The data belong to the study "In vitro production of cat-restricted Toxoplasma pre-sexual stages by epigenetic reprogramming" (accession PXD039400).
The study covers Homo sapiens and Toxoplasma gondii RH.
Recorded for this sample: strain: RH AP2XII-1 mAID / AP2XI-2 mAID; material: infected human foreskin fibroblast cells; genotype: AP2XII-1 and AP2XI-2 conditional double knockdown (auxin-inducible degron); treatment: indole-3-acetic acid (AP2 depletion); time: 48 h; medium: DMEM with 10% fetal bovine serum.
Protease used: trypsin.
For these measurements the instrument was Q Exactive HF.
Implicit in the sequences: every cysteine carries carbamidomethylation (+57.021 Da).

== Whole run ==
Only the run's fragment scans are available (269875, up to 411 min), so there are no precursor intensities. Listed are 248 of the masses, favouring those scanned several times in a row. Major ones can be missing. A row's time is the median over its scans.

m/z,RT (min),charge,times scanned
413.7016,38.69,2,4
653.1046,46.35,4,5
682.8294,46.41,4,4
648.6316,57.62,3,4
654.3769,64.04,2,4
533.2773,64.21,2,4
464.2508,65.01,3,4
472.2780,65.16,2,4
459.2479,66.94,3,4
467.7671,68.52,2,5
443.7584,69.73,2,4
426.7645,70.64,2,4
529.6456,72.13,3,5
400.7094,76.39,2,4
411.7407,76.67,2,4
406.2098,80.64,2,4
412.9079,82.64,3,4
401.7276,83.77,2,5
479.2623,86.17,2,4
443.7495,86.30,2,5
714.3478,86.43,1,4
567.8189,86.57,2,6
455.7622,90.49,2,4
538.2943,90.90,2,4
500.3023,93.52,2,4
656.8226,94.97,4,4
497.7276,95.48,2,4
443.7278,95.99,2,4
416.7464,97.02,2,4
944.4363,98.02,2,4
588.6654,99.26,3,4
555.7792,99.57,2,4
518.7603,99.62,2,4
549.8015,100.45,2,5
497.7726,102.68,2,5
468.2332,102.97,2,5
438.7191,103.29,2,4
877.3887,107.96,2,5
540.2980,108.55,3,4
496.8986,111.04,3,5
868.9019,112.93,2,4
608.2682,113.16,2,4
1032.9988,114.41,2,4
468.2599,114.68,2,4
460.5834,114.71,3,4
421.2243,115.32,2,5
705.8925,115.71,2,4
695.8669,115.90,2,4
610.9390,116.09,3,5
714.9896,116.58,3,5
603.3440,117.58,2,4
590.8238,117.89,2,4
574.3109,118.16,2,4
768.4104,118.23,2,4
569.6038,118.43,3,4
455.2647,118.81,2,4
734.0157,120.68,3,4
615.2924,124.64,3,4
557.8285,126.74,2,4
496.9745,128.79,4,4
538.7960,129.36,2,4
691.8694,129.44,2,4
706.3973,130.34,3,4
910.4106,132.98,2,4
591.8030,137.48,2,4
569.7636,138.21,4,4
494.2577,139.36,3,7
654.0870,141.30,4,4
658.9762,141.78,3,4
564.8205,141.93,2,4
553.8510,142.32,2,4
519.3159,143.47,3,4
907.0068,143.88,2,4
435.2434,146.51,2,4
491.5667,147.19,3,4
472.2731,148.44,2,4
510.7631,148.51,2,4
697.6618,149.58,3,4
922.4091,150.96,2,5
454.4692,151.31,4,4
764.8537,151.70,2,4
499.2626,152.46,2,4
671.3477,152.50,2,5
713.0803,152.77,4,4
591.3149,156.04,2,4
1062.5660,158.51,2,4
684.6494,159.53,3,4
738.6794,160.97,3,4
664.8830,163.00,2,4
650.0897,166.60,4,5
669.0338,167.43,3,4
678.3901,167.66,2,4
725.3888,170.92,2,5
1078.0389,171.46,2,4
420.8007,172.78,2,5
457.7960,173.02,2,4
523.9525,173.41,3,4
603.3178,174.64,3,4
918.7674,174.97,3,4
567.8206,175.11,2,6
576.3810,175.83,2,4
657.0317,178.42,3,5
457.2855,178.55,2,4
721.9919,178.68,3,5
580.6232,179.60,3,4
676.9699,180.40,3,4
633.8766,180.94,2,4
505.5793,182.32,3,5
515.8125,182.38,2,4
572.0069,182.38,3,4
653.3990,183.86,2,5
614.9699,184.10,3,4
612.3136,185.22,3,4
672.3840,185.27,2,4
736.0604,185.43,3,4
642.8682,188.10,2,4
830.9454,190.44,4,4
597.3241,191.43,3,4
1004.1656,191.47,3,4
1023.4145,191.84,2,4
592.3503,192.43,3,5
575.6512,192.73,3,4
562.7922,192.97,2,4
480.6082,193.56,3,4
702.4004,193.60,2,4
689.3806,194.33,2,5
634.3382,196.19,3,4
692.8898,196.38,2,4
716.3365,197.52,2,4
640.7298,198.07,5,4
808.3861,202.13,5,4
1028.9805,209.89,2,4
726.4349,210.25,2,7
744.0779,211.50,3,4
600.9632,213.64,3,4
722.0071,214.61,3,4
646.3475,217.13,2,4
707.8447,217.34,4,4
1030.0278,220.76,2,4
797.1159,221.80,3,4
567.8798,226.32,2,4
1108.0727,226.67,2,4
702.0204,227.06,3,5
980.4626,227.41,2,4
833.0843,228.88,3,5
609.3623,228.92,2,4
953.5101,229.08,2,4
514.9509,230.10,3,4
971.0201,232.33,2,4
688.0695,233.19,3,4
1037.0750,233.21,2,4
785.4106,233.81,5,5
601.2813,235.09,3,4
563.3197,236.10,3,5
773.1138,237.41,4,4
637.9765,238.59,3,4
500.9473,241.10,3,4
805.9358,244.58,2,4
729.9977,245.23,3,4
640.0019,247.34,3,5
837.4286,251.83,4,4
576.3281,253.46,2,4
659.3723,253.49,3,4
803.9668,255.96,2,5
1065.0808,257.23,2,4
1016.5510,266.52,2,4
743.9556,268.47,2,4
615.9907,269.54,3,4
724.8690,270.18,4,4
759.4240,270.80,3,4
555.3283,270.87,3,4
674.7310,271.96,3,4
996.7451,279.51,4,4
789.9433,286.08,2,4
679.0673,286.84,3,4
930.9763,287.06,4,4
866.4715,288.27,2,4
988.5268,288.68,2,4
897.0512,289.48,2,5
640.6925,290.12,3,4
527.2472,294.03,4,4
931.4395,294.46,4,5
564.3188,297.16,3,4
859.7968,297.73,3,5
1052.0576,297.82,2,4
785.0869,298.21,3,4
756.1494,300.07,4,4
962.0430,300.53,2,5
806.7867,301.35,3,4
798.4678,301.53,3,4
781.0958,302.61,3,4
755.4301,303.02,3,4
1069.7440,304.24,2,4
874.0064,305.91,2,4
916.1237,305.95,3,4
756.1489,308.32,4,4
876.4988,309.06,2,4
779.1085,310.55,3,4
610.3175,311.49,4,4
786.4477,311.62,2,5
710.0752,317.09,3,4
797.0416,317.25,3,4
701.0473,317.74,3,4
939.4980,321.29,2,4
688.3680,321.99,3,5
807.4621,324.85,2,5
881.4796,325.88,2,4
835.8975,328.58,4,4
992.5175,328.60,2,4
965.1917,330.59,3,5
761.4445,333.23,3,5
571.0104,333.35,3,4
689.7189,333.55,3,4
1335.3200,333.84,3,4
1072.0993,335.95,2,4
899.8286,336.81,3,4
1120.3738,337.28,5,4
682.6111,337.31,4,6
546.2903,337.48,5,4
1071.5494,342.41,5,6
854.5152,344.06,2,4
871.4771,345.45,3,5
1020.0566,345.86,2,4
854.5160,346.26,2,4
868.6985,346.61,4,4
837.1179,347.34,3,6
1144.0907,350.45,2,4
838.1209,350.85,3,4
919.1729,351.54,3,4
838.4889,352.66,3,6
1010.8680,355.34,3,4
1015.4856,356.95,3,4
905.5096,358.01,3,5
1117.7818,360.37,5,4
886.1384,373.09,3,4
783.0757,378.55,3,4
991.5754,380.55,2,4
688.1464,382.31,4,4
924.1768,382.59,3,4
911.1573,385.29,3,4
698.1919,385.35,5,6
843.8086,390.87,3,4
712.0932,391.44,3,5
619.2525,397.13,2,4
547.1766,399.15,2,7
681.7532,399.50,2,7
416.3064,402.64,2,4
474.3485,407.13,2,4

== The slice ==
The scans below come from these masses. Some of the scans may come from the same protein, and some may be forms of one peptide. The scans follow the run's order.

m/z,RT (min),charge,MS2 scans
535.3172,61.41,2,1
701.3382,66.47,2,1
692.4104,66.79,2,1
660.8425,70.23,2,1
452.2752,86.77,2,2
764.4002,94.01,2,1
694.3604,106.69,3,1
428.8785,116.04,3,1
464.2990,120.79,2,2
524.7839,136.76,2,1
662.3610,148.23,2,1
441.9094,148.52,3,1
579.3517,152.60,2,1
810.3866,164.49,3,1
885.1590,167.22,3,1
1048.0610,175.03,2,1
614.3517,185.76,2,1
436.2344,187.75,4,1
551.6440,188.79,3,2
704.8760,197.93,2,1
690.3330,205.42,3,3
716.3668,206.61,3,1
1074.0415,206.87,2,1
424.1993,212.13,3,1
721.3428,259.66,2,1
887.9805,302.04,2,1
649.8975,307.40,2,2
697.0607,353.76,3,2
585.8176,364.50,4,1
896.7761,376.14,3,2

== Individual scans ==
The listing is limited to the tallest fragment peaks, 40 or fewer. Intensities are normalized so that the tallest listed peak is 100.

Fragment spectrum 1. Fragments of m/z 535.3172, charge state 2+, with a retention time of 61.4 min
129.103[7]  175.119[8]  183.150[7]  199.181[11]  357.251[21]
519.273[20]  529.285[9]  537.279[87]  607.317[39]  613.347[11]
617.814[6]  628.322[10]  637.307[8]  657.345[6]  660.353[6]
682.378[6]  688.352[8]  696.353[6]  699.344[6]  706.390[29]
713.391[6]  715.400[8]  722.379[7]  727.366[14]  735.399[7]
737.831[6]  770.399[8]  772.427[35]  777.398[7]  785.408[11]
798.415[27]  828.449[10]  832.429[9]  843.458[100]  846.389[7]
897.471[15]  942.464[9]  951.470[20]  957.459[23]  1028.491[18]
First choice: LLAGADTAPLK 90%
Source protein: Immune mapped protein 2 N-terminal domain-containing protein (BN1205_027600, B9PS42, Toxoplasma gondii)
Annotation: y9 at 843.46, y8 at 772.43, y3 at 357.25, a2 at 199.18, y7 at 715.40, y1-H2O at 129.10, b8 at 713.39

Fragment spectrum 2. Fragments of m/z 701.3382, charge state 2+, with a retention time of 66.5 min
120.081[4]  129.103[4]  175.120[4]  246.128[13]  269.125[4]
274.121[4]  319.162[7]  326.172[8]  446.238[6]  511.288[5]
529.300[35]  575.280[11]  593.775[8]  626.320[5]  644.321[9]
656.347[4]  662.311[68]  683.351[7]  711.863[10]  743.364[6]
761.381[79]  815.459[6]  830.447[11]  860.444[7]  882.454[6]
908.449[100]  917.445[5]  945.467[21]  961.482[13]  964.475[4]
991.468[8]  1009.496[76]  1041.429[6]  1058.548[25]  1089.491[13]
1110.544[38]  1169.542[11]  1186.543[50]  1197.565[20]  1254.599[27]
First choice: FGSTTFVSEEAAR 99%
Source protein: 5'-nucleotidase, C-terminal domain-containing protein (TGRH88_031360, A0A7J6K993, Toxoplasma gondii)
Annotation: y8 at 908.45, y7 at 761.38, y9 at 1009.50, y6 at 662.31, y10 at 1110.54, y12 at 1254.60, y5 at 575.28, y4 at 446.24, y7-H2O at 743.36, imm F at 120.08, b3-H2O at 274.12, y1 at 175.12

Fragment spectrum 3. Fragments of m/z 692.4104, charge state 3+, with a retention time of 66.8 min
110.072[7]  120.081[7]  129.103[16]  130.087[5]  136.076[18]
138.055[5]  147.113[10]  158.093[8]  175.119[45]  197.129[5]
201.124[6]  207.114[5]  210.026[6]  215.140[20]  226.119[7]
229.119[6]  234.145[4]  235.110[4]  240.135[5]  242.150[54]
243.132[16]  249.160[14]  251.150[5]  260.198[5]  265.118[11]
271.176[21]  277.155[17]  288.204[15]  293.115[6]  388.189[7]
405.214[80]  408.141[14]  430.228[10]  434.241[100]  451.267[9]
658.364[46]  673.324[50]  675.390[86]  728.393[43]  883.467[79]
First choice: not identified

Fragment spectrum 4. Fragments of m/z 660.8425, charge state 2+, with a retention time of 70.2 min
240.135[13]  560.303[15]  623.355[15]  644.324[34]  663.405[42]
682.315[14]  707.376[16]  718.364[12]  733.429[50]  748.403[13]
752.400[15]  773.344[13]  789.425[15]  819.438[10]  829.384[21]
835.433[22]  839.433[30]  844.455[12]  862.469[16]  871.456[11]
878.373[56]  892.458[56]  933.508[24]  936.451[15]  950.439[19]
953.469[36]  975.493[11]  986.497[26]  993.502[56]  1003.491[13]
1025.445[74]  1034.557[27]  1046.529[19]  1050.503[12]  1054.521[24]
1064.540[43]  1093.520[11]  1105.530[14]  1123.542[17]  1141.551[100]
First choice: TGQTAEPAFASLK 90%
Source protein: 5'-nucleotidase, C-terminal domain-containing protein (TGRH88_031360, A0A7J6K993, Toxoplasma gondii)
Annotation: y7 at 733.43, y10 at 1034.56, y9 at 933.51, y8 at 862.47, y8-H2O at 844.46

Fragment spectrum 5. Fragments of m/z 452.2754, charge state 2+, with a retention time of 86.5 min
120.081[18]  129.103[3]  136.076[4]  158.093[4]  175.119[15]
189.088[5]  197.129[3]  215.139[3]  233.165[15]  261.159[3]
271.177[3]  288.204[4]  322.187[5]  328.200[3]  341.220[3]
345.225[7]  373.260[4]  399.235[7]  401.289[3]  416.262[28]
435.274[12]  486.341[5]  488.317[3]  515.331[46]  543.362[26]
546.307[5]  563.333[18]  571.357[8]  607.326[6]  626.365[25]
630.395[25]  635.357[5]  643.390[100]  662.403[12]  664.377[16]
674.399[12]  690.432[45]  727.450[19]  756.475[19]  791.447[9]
First choice: FLQVAGIR 99%
Source protein: 5'-nucleotidase, C-terminal domain-containing protein (TGRH88_031360, A0A7J6K993, Toxoplasma gondii)
Annotation: y6 at 643.39, y5 at 515.33, y4 at 416.26, y6-NH3 at 626.37, y7 at 756.48, imm F at 120.08, a2 at 233.17, y1 at 175.12, y3 at 345.23, y4-NH3 at 399.24, y2 at 288.20, y1-NH3 at 158.09, y2-NH3 at 271.18, b2 at 261.16, y3-NH3 at 328.20, internal LQV at 341.22

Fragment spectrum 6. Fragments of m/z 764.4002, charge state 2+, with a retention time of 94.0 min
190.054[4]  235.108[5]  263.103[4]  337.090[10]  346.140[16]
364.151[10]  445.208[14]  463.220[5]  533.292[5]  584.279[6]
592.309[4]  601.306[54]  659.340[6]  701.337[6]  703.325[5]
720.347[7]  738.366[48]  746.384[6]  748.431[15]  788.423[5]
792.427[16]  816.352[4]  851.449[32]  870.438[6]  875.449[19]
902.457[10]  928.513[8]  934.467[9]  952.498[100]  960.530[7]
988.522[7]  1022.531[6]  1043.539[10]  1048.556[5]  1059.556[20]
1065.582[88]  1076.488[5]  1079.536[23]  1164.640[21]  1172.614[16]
First choice: DFTVITIHPGQGSR 99%
Source protein: 5'-nucleotidase, C-terminal domain-containing protein (TGRH88_031360, A0A7J6K993, Toxoplasma gondii)
Annotation: y9 at 952.50, y10 at 1065.58, y6 at 601.31, y7 at 738.37, y8 at 851.45, y11 at 1164.64, b3-H2O at 346.14, b4-H2O at 445.21, b3 at 364.15, b6-H2O at 659.34, y6-NH3 at 584.28, y10-NH3 at 1048.56, y10 2+ at 533.29, a2 at 235.11, b4 at 463.22, b2 at 263.10

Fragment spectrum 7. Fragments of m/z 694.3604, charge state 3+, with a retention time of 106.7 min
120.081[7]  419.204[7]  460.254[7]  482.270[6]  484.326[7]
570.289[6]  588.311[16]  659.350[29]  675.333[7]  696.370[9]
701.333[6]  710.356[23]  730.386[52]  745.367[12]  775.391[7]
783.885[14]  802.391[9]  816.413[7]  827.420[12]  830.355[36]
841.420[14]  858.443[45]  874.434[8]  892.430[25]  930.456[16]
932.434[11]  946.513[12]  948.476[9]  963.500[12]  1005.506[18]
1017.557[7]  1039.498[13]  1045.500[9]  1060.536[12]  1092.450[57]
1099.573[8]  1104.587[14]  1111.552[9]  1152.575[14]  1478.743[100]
First choice: LAPSPHPTQFFQAAQVEGR 90%
Source protein: Myb family DNA-binding domain-containing protein (TGRH88_025130, A0A7J6K9E4, Toxoplasma gondii)
Annotation: y13 at 1478.74, y7 at 730.39, y8 at 858.44, y6 at 659.35, y9 at 1005.51, y5 at 588.31, y10 at 1152.58, y8-NH3 at 841.42, imm F at 120.08, y4 at 460.25, internal PSPH at 419.20

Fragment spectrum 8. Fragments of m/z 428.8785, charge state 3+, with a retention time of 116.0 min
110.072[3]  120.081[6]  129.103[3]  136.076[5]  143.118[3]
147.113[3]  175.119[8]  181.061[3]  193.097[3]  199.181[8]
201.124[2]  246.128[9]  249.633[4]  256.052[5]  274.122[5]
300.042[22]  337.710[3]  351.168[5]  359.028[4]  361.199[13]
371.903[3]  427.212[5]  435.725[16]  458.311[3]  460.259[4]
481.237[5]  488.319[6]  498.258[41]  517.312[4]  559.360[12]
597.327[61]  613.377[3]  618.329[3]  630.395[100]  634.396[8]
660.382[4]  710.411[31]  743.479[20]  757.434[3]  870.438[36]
First choice: EDGLCLVHWR 99%
Source protein: Myb family DNA-binding domain-containing protein (TGRH88_025130, A0A7J6K9E4, Toxoplasma gondii)
Annotation: y4 at 597.33, y3 at 498.26, y6 at 870.44, y5 at 710.41, y6 2+ at 435.73, y2 at 361.20, internal LC-CO at 246.13, y1 at 175.12, y6-NH3 2+ at 427.21, internal LC at 274.12, y3 2+ at 249.63, imm H at 110.07
Probable co-eluting peptide: LLAASLLR/2 at m/z 428.79, with y4 at 488.32, y5 at 559.36, y6 at 630.40, y7 at 743.48

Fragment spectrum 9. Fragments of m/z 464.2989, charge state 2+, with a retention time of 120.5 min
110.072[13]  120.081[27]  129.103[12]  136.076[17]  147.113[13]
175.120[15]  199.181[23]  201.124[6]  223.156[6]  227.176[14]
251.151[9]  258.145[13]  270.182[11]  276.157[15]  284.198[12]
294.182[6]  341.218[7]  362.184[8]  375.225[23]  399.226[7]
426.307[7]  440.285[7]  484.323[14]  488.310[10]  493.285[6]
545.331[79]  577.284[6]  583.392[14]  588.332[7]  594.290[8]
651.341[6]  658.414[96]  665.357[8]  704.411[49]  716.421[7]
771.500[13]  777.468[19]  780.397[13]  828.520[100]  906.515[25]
First choice: VGIIGLVEK 99%
Source protein: 5'-nucleotidase, C-terminal domain-containing protein (TGRH88_031360, A0A7J6K993, Toxoplasma gondii)
Annotation: y8 at 828.52, y6 at 658.41, y5 at 545.33, y3 at 375.23, internal II-CO at 199.18, y2 at 276.16, internal II at 227.18, y2-H2O at 258.15, y1 at 147.11, y7 at 771.50, internal GII at 284.20, a2 at 129.10, b3 at 270.18, y4 at 488.31, internal GLVE at 399.23, internal GIIG at 341.22, b5 at 440.29

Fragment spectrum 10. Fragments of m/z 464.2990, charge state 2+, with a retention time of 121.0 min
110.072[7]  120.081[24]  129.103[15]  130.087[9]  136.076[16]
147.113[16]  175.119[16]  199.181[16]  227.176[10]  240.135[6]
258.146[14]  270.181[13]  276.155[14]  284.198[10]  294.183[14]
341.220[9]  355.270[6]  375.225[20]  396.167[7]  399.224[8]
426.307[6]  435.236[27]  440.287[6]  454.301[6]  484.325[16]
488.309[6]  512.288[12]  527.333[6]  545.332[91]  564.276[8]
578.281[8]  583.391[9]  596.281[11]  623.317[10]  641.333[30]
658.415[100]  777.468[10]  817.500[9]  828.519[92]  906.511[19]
Same precursor as scan 9. Recurring here: that scan's b5, y1, y2, y3, y4, y5, y6 and y8.
First choice: VGIIGLVEK 99%
Source protein: 5'-nucleotidase, C-terminal domain-containing protein (TGRH88_031360, A0A7J6K993, Toxoplasma gondii)
Annotation: y6 at 658.42, y8 at 828.52, y5 at 545.33, y3 at 375.23, internal II-CO at 199.18, y1 at 147.11, a2 at 129.10, y2 at 276.16, y2-H2O at 258.15, b3 at 270.18, internal GII at 284.20, internal II at 227.18, y1-NH3 at 130.09, internal GIIG at 341.22, internal GLVE at 399.22, y4 at 488.31, b5 at 440.29

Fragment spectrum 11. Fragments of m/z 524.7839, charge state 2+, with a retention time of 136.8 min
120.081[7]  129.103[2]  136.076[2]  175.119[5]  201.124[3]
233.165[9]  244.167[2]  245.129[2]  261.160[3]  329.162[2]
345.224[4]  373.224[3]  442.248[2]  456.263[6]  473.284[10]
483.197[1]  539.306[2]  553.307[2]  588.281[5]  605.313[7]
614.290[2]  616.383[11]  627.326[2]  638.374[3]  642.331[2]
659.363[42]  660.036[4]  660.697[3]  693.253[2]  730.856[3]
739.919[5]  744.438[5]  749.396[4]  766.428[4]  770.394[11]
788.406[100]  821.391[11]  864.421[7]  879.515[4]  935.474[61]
First choice: LFEWQGIR 99%
Source protein: 5'-nucleotidase, C-terminal domain-containing protein (TGRH88_031360, A0A7J6K993, Toxoplasma gondii)
Annotation: y6 at 788.41, y7 at 935.47, y5 at 659.36, y6-H2O at 770.39, y4 at 473.28, a2 at 233.17, imm F at 120.08, y1 at 175.12, y3 at 345.22, b2 at 261.16, y5-NH3 at 642.33

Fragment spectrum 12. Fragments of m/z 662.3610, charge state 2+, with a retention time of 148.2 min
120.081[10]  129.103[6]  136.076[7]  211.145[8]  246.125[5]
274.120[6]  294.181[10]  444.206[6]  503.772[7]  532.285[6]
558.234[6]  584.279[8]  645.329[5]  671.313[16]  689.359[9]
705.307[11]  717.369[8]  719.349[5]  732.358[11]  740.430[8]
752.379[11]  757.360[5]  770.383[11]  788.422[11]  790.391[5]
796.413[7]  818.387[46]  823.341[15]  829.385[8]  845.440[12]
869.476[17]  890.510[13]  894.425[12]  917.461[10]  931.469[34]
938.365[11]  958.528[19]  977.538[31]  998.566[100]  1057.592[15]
First choice: LFGHEYALVFK 99%
Source protein: 3-hydroxyisobutyryl-CoA hydrolase (BN1205_064750, A0A0F7V2I6, Toxoplasma gondii)
Annotation: b7 at 818.39, b8 at 931.47, y7 at 869.48, imm F at 120.08, y2 at 294.18, y6 at 740.43, b5 at 584.28, y8 2+ at 503.77, imm Y at 136.08, y1-H2O at 129.10, y9 2+ at 532.29, a7 at 790.39

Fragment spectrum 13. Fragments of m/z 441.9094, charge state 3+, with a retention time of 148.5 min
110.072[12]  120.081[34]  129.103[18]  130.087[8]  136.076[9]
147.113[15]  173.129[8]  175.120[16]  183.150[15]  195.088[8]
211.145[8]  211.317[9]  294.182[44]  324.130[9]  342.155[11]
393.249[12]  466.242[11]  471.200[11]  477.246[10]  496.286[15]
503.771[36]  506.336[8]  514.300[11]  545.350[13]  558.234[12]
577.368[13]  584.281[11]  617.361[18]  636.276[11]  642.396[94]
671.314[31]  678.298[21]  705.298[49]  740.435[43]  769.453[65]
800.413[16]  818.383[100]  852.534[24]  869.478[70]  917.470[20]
Same neutral mass as scan 12, at another charge and at about the same time. The peaks in common include that scan's b5, b7, y2, y6, y7 and y8 2+.
First choice: LFGHEYALVFK 99%
Source protein: 3-hydroxyisobutyryl-CoA hydrolase (BN1205_064750, A0A0F7V2I6, Toxoplasma gondii)
Annotation: b7 at 818.38, y7 at 869.48, y2 at 294.18, y6 at 740.44, y8 2+ at 503.77, imm F at 120.08, y1-H2O at 129.10, y1 at 147.11, y5 at 577.37, y3 at 393.25, imm H at 110.07, b8 2+ at 466.24, internal FGH at 342.16, internal FGHE at 471.20, b5 at 584.28, imm Y at 136.08, internal GHE at 324.13, y4 at 506.34, y1-NH3 at 130.09, internal GH at 195.09

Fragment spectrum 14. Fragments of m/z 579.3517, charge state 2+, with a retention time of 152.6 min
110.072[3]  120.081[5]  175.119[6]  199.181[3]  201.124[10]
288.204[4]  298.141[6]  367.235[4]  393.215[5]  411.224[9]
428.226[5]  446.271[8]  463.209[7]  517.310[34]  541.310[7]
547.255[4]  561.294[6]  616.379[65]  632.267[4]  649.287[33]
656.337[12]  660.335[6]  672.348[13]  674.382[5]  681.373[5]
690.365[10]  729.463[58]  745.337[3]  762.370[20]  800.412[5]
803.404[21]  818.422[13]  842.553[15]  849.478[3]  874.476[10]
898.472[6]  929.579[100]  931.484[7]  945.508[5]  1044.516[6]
First choice: EVSLLVASIAR 99%
Source protein: 5'-nucleotidase, C-terminal domain-containing protein (TGRH88_031360, A0A7J6K993, Toxoplasma gondii)
Annotation: y9 at 929.58, y6 at 616.38, y7 at 729.46, y5 at 517.31, y8 at 842.55, a2 at 201.12, b4-H2O at 411.22, y4 at 446.27, y1 at 175.12, b3-H2O at 298.14

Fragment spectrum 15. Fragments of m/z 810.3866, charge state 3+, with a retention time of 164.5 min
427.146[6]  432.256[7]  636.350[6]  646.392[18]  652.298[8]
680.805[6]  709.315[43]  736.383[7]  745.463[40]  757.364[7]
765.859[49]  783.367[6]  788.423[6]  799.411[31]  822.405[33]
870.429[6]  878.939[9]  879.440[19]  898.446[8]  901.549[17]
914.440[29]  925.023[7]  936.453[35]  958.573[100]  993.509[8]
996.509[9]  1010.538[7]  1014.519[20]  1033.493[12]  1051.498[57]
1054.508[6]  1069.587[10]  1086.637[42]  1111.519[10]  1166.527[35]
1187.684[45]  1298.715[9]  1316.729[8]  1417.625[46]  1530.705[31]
First choice: EAEDIDLILGGHDHDYYGLQR 99%
Source protein: 5'-nucleotidase, C-terminal domain-containing protein (TGRH88_031360, A0A7J6K993, Toxoplasma gondii)
Annotation: y8 at 1051.50, y13 2+ at 765.86, y12 at 1417.63, y12 2+ at 709.32, y16 2+ at 936.45, y9 at 1166.53, y14 2+ at 822.41, y13 at 1530.71, y6 at 799.41, y7 at 914.44, y15 2+ M+1 at 879.44, y8-H2O at 1033.49, y15 2+ at 878.94, y10 2+ at 652.30, y11 2+ at 680.81, b4-H2O at 427.15, y15-NH3 2+ at 870.43, y5 at 636.35
Probable co-eluting peptide: TIYQGPPTGVVQTQGGVVTLGSIR/3 at m/z 810.11, with y4 at 432.26, y6 at 646.39, y7 at 745.46, y9 at 901.55, y10 at 958.57, y12 at 1187.68

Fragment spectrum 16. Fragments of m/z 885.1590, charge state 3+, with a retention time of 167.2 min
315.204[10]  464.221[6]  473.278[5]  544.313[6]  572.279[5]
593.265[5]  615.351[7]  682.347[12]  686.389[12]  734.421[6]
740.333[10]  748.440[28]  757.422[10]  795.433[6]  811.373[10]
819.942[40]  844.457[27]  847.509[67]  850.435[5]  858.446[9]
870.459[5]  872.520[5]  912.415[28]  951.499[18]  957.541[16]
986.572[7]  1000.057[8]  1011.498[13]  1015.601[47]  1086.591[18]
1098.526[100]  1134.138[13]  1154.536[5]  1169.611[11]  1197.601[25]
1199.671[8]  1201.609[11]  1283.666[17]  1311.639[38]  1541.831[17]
First choice: LLLHEAAVPAPPASSLELSAAAASAPAK 99%
Source protein: Myb family DNA-binding domain-containing protein (TGRH88_025130, A0A7J6K9E4, Toxoplasma gondii)
Annotation: b8 at 847.51, b10 at 1015.60, y18 2+ at 819.94, b7 at 748.44, y10 at 844.46, y12 at 1086.59, y17 at 1541.83, y11 at 957.54, y8 at 686.39, y3 at 315.20, y9 at 757.42, y13 at 1199.67, y7 at 615.35, y6 at 544.31, y5 at 473.28
Probable co-eluting peptide: TDLQNVSVTAFEMADK/2 at m/z 884.93, with y4 at 464.22, y5 at 593.27, y6 at 740.33, y7 at 811.37, y8 at 912.42, y10 at 1098.53, y12 at 1311.64

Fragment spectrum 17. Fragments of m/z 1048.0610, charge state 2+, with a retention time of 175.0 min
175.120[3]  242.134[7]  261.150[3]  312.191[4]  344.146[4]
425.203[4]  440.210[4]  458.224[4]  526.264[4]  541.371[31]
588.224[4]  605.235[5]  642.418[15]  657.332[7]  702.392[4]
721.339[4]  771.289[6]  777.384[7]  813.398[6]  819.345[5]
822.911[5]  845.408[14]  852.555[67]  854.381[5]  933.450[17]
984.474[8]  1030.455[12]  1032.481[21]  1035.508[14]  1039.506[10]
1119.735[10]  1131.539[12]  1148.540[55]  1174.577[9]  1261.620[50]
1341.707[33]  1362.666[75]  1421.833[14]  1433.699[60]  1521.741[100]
First choice: EVDVCASTNAPVPLTPAILK 90%
Source protein: 5'-nucleotidase, C-terminal domain-containing protein (TGRH88_031360, A0A7J6K993, Toxoplasma gondii)
Annotation: y8 at 852.56, y5 at 541.37, y6 at 642.42, y14 at 1421.83, b3 at 344.15, b4-H2O at 425.20, internal PLT at 312.19

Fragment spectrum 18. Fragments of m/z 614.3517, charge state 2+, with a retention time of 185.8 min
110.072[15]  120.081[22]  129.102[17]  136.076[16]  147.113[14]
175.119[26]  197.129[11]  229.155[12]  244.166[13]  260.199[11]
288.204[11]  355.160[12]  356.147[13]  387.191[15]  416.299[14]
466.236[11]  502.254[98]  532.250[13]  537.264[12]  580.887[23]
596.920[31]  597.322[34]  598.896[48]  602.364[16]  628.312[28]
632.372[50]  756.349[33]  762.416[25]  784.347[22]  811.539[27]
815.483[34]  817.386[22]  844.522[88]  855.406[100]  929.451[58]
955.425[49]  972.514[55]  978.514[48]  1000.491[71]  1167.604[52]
First choice: HM[+15.9949]VPFLNLLK 40%
Source protein: 5'-nucleotidase, C-terminal domain-containing protein (TGRH88_031360, A0A7J6K993, Toxoplasma gondii), if the peptide is right
Annotation: b7 at 855.41, y7 at 844.52, imm F at 120.08, y1-H2O at 129.10, imm H at 110.07, y1 at 147.11, y2 at 260.20

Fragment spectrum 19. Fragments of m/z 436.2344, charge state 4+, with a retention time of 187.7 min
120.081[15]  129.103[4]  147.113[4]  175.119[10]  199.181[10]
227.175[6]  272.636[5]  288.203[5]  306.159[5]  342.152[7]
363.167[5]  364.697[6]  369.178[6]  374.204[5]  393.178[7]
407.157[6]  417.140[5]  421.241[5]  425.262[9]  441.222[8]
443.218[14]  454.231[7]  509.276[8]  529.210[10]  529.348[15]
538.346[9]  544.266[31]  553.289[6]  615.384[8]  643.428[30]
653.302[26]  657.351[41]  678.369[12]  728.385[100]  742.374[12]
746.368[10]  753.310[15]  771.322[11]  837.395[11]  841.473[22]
First choice: QKECELIIALTHMR 99%
Source protein: 5'-nucleotidase, C-terminal domain-containing protein (TGRH88_031360, A0A7J6K993, Toxoplasma gondii)
Annotation: y6 at 728.39, y5 at 657.35, y4 at 544.27, y7 at 841.47, y3 at 443.22, b4-NH3 at 529.21, internal LI-CO at 199.18, y1 at 175.12, internal LI at 227.18, b3-NH3 at 369.18, y6 2+ at 364.70, y2 at 306.16, y7 2+ at 421.24, y4 2+ at 272.64

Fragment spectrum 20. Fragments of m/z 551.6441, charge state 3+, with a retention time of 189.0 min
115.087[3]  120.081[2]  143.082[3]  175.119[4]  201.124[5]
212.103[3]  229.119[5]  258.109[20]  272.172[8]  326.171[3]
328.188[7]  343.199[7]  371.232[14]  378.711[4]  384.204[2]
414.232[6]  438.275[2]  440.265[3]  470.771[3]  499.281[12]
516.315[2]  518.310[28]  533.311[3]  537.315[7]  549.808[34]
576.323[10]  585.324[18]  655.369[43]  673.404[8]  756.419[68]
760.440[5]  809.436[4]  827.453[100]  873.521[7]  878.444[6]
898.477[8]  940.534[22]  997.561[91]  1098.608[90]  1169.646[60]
First choice: AADLLATGLATHFVPR 99%
Source protein: 3-hydroxyisobutyryl-CoA hydrolase (BN1205_064750, A0A0F7V2I6, Toxoplasma gondii)
Annotation: y7 at 827.45, y9 at 997.56, y10 at 1098.61, y6 at 756.42, y11 at 1169.65, y5 at 655.37, y10 2+ at 549.81, y4 at 518.31, y8 at 940.53, b3 at 258.11, y11 2+ at 585.32, y9 2+ at 499.28, y11-H2O 2+ at 576.32, y2 at 272.17, internal LATG at 343.20, y5 2+ at 328.19, y7 2+ at 414.23, internal DL-CO at 201.12, internal DL at 229.12, y7-H2O at 809.44, y1 at 175.12, y6 2+ at 378.71, b2 at 143.08, y8 2+ at 470.77, a2 at 115.09, internal HFV at 384.20, imm F at 120.08

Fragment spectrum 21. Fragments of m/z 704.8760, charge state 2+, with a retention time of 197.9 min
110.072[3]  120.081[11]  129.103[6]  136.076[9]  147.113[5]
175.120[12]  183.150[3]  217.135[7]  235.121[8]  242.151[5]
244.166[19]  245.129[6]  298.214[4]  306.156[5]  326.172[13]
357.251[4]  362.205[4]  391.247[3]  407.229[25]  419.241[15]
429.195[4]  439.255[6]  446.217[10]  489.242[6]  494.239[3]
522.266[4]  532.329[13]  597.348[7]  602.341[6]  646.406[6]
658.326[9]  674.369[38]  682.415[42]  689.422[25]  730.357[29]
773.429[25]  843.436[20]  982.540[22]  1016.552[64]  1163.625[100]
First choice: ERPTVM[+15.9949]LFPFR 65%
Source protein: TERF1-interacting nuclear factor 2 (TINF2, Q9BSI4, Homo sapiens), if the peptide is right
Annotation: b6 at 730.36, b7 at 843.44, y3 at 419.24, y1 at 175.12, imm F at 120.08

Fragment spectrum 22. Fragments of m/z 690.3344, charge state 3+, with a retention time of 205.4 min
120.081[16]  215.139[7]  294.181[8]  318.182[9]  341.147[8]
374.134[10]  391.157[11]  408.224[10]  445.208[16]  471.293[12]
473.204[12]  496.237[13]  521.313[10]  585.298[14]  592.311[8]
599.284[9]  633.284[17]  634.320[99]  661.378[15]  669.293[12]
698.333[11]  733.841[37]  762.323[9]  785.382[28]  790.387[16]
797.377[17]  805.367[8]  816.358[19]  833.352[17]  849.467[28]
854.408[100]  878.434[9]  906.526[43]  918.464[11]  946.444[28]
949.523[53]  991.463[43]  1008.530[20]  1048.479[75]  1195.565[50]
First choice: QDFVLAEAFGHGYPENFK 99%
Source protein: 3-hydroxyisobutyryl-CoA hydrolase (BN1205_064750, A0A0F7V2I6, Toxoplasma gondii)
Annotation: y7 at 854.41, y5 at 634.32, y9 at 1048.48, y10 at 1195.57, y8 at 991.46, y13 2+ at 733.84, b7-H2O at 785.38, y6 at 797.38, y14 2+ at 790.39, imm F at 120.08, b5-H2O at 585.30, y8 2+ at 496.24, b4-NH3 at 473.20, y12 2+ at 698.33, b3 at 391.16, y3 at 408.22, b3-NH3 at 374.13, b11-H2O 2+ at 599.28, internal PEN at 341.15, y2 at 294.18

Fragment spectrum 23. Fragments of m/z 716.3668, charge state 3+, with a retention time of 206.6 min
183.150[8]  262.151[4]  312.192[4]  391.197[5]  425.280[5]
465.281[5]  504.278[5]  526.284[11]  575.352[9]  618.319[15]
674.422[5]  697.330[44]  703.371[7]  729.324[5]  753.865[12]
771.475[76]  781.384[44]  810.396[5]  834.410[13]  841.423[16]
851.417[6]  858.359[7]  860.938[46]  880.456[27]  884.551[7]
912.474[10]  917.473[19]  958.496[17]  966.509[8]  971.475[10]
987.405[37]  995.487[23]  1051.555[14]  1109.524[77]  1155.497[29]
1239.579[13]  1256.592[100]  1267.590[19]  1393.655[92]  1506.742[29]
First choice: TDPITIIHFNDVYNIESR 99%
Source protein: 5'-nucleotidase, C-terminal domain-containing protein (TGRH88_031360, A0A7J6K993, Toxoplasma gondii)
Annotation: y10 at 1256.59, y11 at 1393.66, y9 at 1109.52, y14 2+ at 860.94, y6 at 781.38, y11 2+ at 697.33, y12 at 1506.74, y7 at 880.46, y8 at 995.49, y15 2+ at 917.47, y5 at 618.32, y10-NH3 at 1239.58, y12 2+ at 753.87, y4 at 504.28, internal PITI at 425.28, y3 at 391.20, internal TIIH at 465.28, y2 at 262.15, internal PIT at 312.19

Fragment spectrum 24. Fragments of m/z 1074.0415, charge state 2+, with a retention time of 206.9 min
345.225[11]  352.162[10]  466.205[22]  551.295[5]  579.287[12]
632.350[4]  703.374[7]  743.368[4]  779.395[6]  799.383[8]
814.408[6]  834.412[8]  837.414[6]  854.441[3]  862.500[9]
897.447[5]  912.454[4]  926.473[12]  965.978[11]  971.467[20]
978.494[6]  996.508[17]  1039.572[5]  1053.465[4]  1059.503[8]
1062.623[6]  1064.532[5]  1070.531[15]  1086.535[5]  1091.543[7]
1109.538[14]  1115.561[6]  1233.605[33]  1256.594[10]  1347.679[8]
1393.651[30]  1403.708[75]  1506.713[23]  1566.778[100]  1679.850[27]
Same neutral mass as scan 23, at another charge and at about the same time. Recurring here: scan 23's y9, y10, y11 and y12.
First choice: TDPITIIHFNDVYNIESR 60%
Source protein: 5'-nucleotidase, C-terminal domain-containing protein (TGRH88_031360, A0A7J6K993, Toxoplasma gondii), if the peptide is right
Annotation: y11 at 1393.65, y12 at 1506.71, y9 at 1109.54, y10 at 1256.59
Probable co-eluting peptide: DVHNIYGLYVHMATADGLR/2 at m/z 1073.03, with y3 at 345.23, b3 at 352.16, b4 at 466.21, b5 at 579.29, y7 at 703.37, y8 at 834.41, b8 at 912.45, y9 at 971.47, y11 at 1233.61, y13 at 1403.71, y14 at 1566.78, y15 at 1679.85

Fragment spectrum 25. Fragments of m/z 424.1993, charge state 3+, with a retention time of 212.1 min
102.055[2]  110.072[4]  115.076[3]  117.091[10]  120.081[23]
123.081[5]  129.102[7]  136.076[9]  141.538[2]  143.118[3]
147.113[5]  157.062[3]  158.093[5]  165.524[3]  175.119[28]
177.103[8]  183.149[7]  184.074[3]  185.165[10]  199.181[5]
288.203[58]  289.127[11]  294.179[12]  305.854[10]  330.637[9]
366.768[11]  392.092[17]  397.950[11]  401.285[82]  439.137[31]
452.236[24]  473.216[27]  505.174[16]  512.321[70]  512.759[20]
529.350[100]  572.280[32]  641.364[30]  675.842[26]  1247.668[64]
First choice: no confident match

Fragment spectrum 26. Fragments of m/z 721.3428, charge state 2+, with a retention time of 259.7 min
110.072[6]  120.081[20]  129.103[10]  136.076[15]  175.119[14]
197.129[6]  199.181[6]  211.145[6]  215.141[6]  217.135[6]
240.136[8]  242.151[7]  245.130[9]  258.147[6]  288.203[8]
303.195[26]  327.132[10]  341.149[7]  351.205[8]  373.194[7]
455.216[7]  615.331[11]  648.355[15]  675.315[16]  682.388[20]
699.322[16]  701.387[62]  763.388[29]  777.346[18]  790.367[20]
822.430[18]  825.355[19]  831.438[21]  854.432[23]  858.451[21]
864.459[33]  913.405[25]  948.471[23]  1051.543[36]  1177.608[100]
First choice: no reliable match

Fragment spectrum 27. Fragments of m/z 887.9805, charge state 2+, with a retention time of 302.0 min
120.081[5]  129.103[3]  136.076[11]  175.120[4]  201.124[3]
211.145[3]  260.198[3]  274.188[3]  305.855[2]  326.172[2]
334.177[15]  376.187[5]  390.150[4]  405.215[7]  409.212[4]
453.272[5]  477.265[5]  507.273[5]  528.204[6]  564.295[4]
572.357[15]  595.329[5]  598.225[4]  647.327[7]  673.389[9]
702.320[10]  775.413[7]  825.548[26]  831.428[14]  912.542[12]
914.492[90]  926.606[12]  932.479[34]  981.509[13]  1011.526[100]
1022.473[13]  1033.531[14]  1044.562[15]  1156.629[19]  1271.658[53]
First choice: GLYAVDDDTPLLELLK 90%
Source protein: CBS domain-containing protein (BN1205_009230, V4Z6N8, Toxoplasma gondii)
Annotation: y7 at 825.55, b3 at 334.18, imm Y at 136.08, b4 at 405.22, internal PLLE at 453.27, y1-H2O at 129.10, y2 at 260.20

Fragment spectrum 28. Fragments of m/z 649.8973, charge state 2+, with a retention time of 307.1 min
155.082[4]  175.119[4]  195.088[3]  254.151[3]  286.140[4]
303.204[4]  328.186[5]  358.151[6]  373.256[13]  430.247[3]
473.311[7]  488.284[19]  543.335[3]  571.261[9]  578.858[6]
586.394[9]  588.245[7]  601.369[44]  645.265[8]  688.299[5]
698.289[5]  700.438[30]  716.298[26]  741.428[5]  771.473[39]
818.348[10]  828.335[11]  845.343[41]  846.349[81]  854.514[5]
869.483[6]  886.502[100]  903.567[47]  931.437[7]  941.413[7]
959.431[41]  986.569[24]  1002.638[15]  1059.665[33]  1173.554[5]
First choice: AAPGVGFLLGLVGK 99%
Source protein: 3-hydroxyisobutyryl-CoA hydrolase (BN1205_064750, A0A0F7V2I6, Toxoplasma gondii)
Annotation: y9 at 903.57, y11 at 1059.67, y10 at 1002.64, y6 at 586.39, y5 at 473.31, y12 2+ at 578.86, y3 at 303.20
Probable co-eluting peptide: GHYTEGAELVDAVLDVVR/3 at m/z 648.34, with y1 at 175.12, b2 at 195.09, b3 at 358.15, y3 at 373.26, y4 at 488.28, b5 at 588.25, y5 at 601.37, b6 at 645.27, y6 at 700.44, b7 at 716.30, y7 at 771.47, b8 at 845.34, y8 at 886.50

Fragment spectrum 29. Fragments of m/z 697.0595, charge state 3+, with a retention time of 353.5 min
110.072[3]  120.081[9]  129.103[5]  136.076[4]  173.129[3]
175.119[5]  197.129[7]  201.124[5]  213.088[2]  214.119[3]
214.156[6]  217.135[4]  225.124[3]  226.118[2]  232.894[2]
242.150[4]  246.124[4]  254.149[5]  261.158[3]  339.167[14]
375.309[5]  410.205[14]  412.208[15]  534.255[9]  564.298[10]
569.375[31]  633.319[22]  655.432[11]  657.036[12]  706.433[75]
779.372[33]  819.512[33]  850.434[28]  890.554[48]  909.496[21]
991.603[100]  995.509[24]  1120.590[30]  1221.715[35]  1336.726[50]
First choice: QLNALNVDMVTALHALLPR 99%
Source protein: 3-hydroxyisobutyryl-CoA hydrolase (BN1205_064750, A0A0F7V2I6, Toxoplasma gondii)
Annotation: y9 at 991.60, y6 at 706.43, y12 at 1336.73, y8 at 890.55, y11 at 1221.72, y7 at 819.51, y5 at 569.38, b8-H2O at 850.43, b17 2+ at 909.50, b4-NH3 at 410.21, b3-NH3 at 339.17, a2 at 214.16, internal VT at 201.12, y1 at 175.12, b2 at 242.15, b2-NH3 at 225.12, internal NV at 214.12, internal VT-CO at 173.13, imm H at 110.07

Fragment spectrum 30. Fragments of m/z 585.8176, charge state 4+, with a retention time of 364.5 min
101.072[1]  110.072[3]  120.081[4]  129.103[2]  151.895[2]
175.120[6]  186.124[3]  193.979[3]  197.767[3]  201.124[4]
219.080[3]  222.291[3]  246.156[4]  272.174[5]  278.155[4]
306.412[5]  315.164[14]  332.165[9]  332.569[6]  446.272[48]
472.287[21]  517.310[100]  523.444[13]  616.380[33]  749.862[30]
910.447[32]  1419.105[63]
Relative to scan 14, the neutral mass is about 1182.55 Da heavier. Shared peaks include scan 14's y1, y4, y5 and y6.
First choice: GKEPEDELEREVSLLVASIAR 90%
Source protein: 5'-nucleotidase, C-terminal domain-containing protein (TGRH88_031360, A0A7J6K993, Toxoplasma gondii)
Annotation: y5 at 517.31, y4 at 446.27, y6 at 616.38, b13 2+ at 749.86, b3 at 315.16, y1 at 175.12, internal SL at 201.12, y2 at 246.16, b2 at 186.12

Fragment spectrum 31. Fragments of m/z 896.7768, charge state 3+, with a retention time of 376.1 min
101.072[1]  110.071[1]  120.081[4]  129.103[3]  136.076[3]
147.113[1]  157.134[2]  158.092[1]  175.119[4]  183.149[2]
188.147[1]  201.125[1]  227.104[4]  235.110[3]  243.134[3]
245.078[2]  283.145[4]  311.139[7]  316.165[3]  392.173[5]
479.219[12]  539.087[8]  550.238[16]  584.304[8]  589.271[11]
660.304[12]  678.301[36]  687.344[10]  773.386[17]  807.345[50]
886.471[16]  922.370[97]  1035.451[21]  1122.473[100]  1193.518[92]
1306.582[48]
First choice: YFSVLPESFQALLASLDEGAASGCR 90%
Source protein: 3-hydroxyisobutyryl-CoA hydrolase (BN1205_064750, A0A0F7V2I6, Toxoplasma gondii)
Annotation: y11 at 1122.47, y9 at 922.37, y12 at 1193.52, y8 at 807.35, y13 at 1306.58, y7 at 678.30, y10 at 1035.45, y5 at 550.24, b2 at 311.14, y3 at 392.17, imm F at 120.08, a2 at 283.15, y1 at 175.12, internal PE at 227.10, imm Y at 136.08, internal FS at 235.11, internal DE at 245.08, internal SL at 201.13, y1-NH3 at 158.09, imm Q at 101.07

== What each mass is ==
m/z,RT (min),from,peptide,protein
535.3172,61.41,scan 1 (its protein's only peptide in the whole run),LLAGADTAPLK,Immune mapped protein 2 N-terminal domain-containing protein (B9PS42) (rests on one peptide)
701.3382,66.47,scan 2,FGSTTFVSEEAAR,"5'-nucleotidase, C-terminal domain-containing protein (A0A7J6K993)"
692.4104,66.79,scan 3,unknown,-
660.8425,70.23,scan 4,TGQTAEPAFASLK,"5'-nucleotidase, C-terminal domain-containing protein (A0A7J6K993)"
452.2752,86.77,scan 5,FLQVAGIR,"5'-nucleotidase, C-terminal domain-containing protein (A0A7J6K993)"
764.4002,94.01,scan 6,DFTVITIHPGQGSR,"5'-nucleotidase, C-terminal domain-containing protein (A0A7J6K993)"
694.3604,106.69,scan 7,LAPSPHPTQFFQAAQVEGR,Myb family DNA-binding domain-containing protein (A0A7J6K9E4)
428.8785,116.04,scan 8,EDGLCLVHWR,Myb family DNA-binding domain-containing protein (A0A7J6K9E4)
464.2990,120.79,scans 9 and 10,VGIIGLVEK,"5'-nucleotidase, C-terminal domain-containing protein (A0A7J6K993)"
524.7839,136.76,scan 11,LFEWQGIR,"5'-nucleotidase, C-terminal domain-containing protein (A0A7J6K993)"
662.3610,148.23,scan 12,LFGHEYALVFK,3-hydroxyisobutyryl-CoA hydrolase (A0A0F7V2I6)
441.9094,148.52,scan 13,LFGHEYALVFK,3-hydroxyisobutyryl-CoA hydrolase (A0A0F7V2I6)
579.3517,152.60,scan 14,EVSLLVASIAR,"5'-nucleotidase, C-terminal domain-containing protein (A0A7J6K993)"
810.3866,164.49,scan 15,EAEDIDLILGGHDHDYYGLQR,"5'-nucleotidase, C-terminal domain-containing protein (A0A7J6K993)"
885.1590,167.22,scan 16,LLLHEAAVPAPPASSLELSAAAASAPAK,Myb family DNA-binding domain-containing protein (A0A7J6K9E4)
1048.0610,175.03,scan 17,EVDVCASTNAPVPLTPAILK,"5'-nucleotidase, C-terminal domain-containing protein (A0A7J6K993)"
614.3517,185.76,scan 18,HM[+15.9949]VPFLNLLK (only a guess),"5'-nucleotidase, C-terminal domain-containing protein (A0A7J6K993), if the peptide is right"
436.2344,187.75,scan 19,QKECELIIALTHMR,"5'-nucleotidase, C-terminal domain-containing protein (A0A7J6K993)"
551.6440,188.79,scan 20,AADLLATGLATHFVPR,3-hydroxyisobutyryl-CoA hydrolase (A0A0F7V2I6)
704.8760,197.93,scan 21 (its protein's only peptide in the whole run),ERPTVM[+15.9949]LFPFR (uncertain),"TINF2, if the peptide is right (rests on one peptide)"
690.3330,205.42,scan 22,QDFVLAEAFGHGYPENFK,3-hydroxyisobutyryl-CoA hydrolase (A0A0F7V2I6)
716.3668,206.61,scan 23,TDPITIIHFNDVYNIESR,"5'-nucleotidase, C-terminal domain-containing protein (A0A7J6K993)"
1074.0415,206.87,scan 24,TDPITIIHFNDVYNIESR (uncertain),"5'-nucleotidase, C-terminal domain-containing protein (A0A7J6K993), if the peptide is right"
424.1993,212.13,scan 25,unknown,-
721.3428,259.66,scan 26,unknown,-
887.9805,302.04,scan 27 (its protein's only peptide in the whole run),GLYAVDDDTPLLELLK,CBS domain-containing protein (V4Z6N8) (rests on one peptide)
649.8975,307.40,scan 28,AAPGVGFLLGLVGK,3-hydroxyisobutyryl-CoA hydrolase (A0A0F7V2I6)
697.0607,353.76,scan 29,QLNALNVDMVTALHALLPR,3-hydroxyisobutyryl-CoA hydrolase (A0A0F7V2I6)
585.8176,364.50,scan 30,GKEPEDELEREVSLLVASIAR,"5'-nucleotidase, C-terminal domain-containing protein (A0A7J6K993)"
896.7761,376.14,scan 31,YFSVLPESFQALLASLDEGAASGCR,3-hydroxyisobutyryl-CoA hydrolase (A0A0F7V2I6)

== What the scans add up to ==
- Scans 2, 4, 5, 6, 9, 10, 11, 14, 15, 17, 19, 23 and 30: 12 peptides of 5'-nucleotidase, C-terminal domain-containing protein (TGRH88_031360, A0A7J6K993, Toxoplasma gondii). These scans cover residues 51-71, 92-109, 200-212, 247-263, 295-308, 318-338, 353-366, 460-479, 527-539 and 710-717 of its 882 residues. Scans 18 and 24 may belong here too.
- Scans 7, 8 and 16: 3 peptides of Myb family DNA-binding domain-containing protein (TGRH88_025130, A0A7J6K9E4, Toxoplasma gondii). These scans cover residues 129-156, 227-236 and 652-670 of its 1129 residues.
- Scans 12, 13, 20, 22, 28, 29 and 31: 6 peptides of 3-hydroxyisobutyryl-CoA hydrolase (BN1205_064750, A0A0F7V2I6, Toxoplasma gondii). These scans cover residues 65-83, 123-133, 195-208, 212-227, 301-325 and 384-401 of its 448 residues.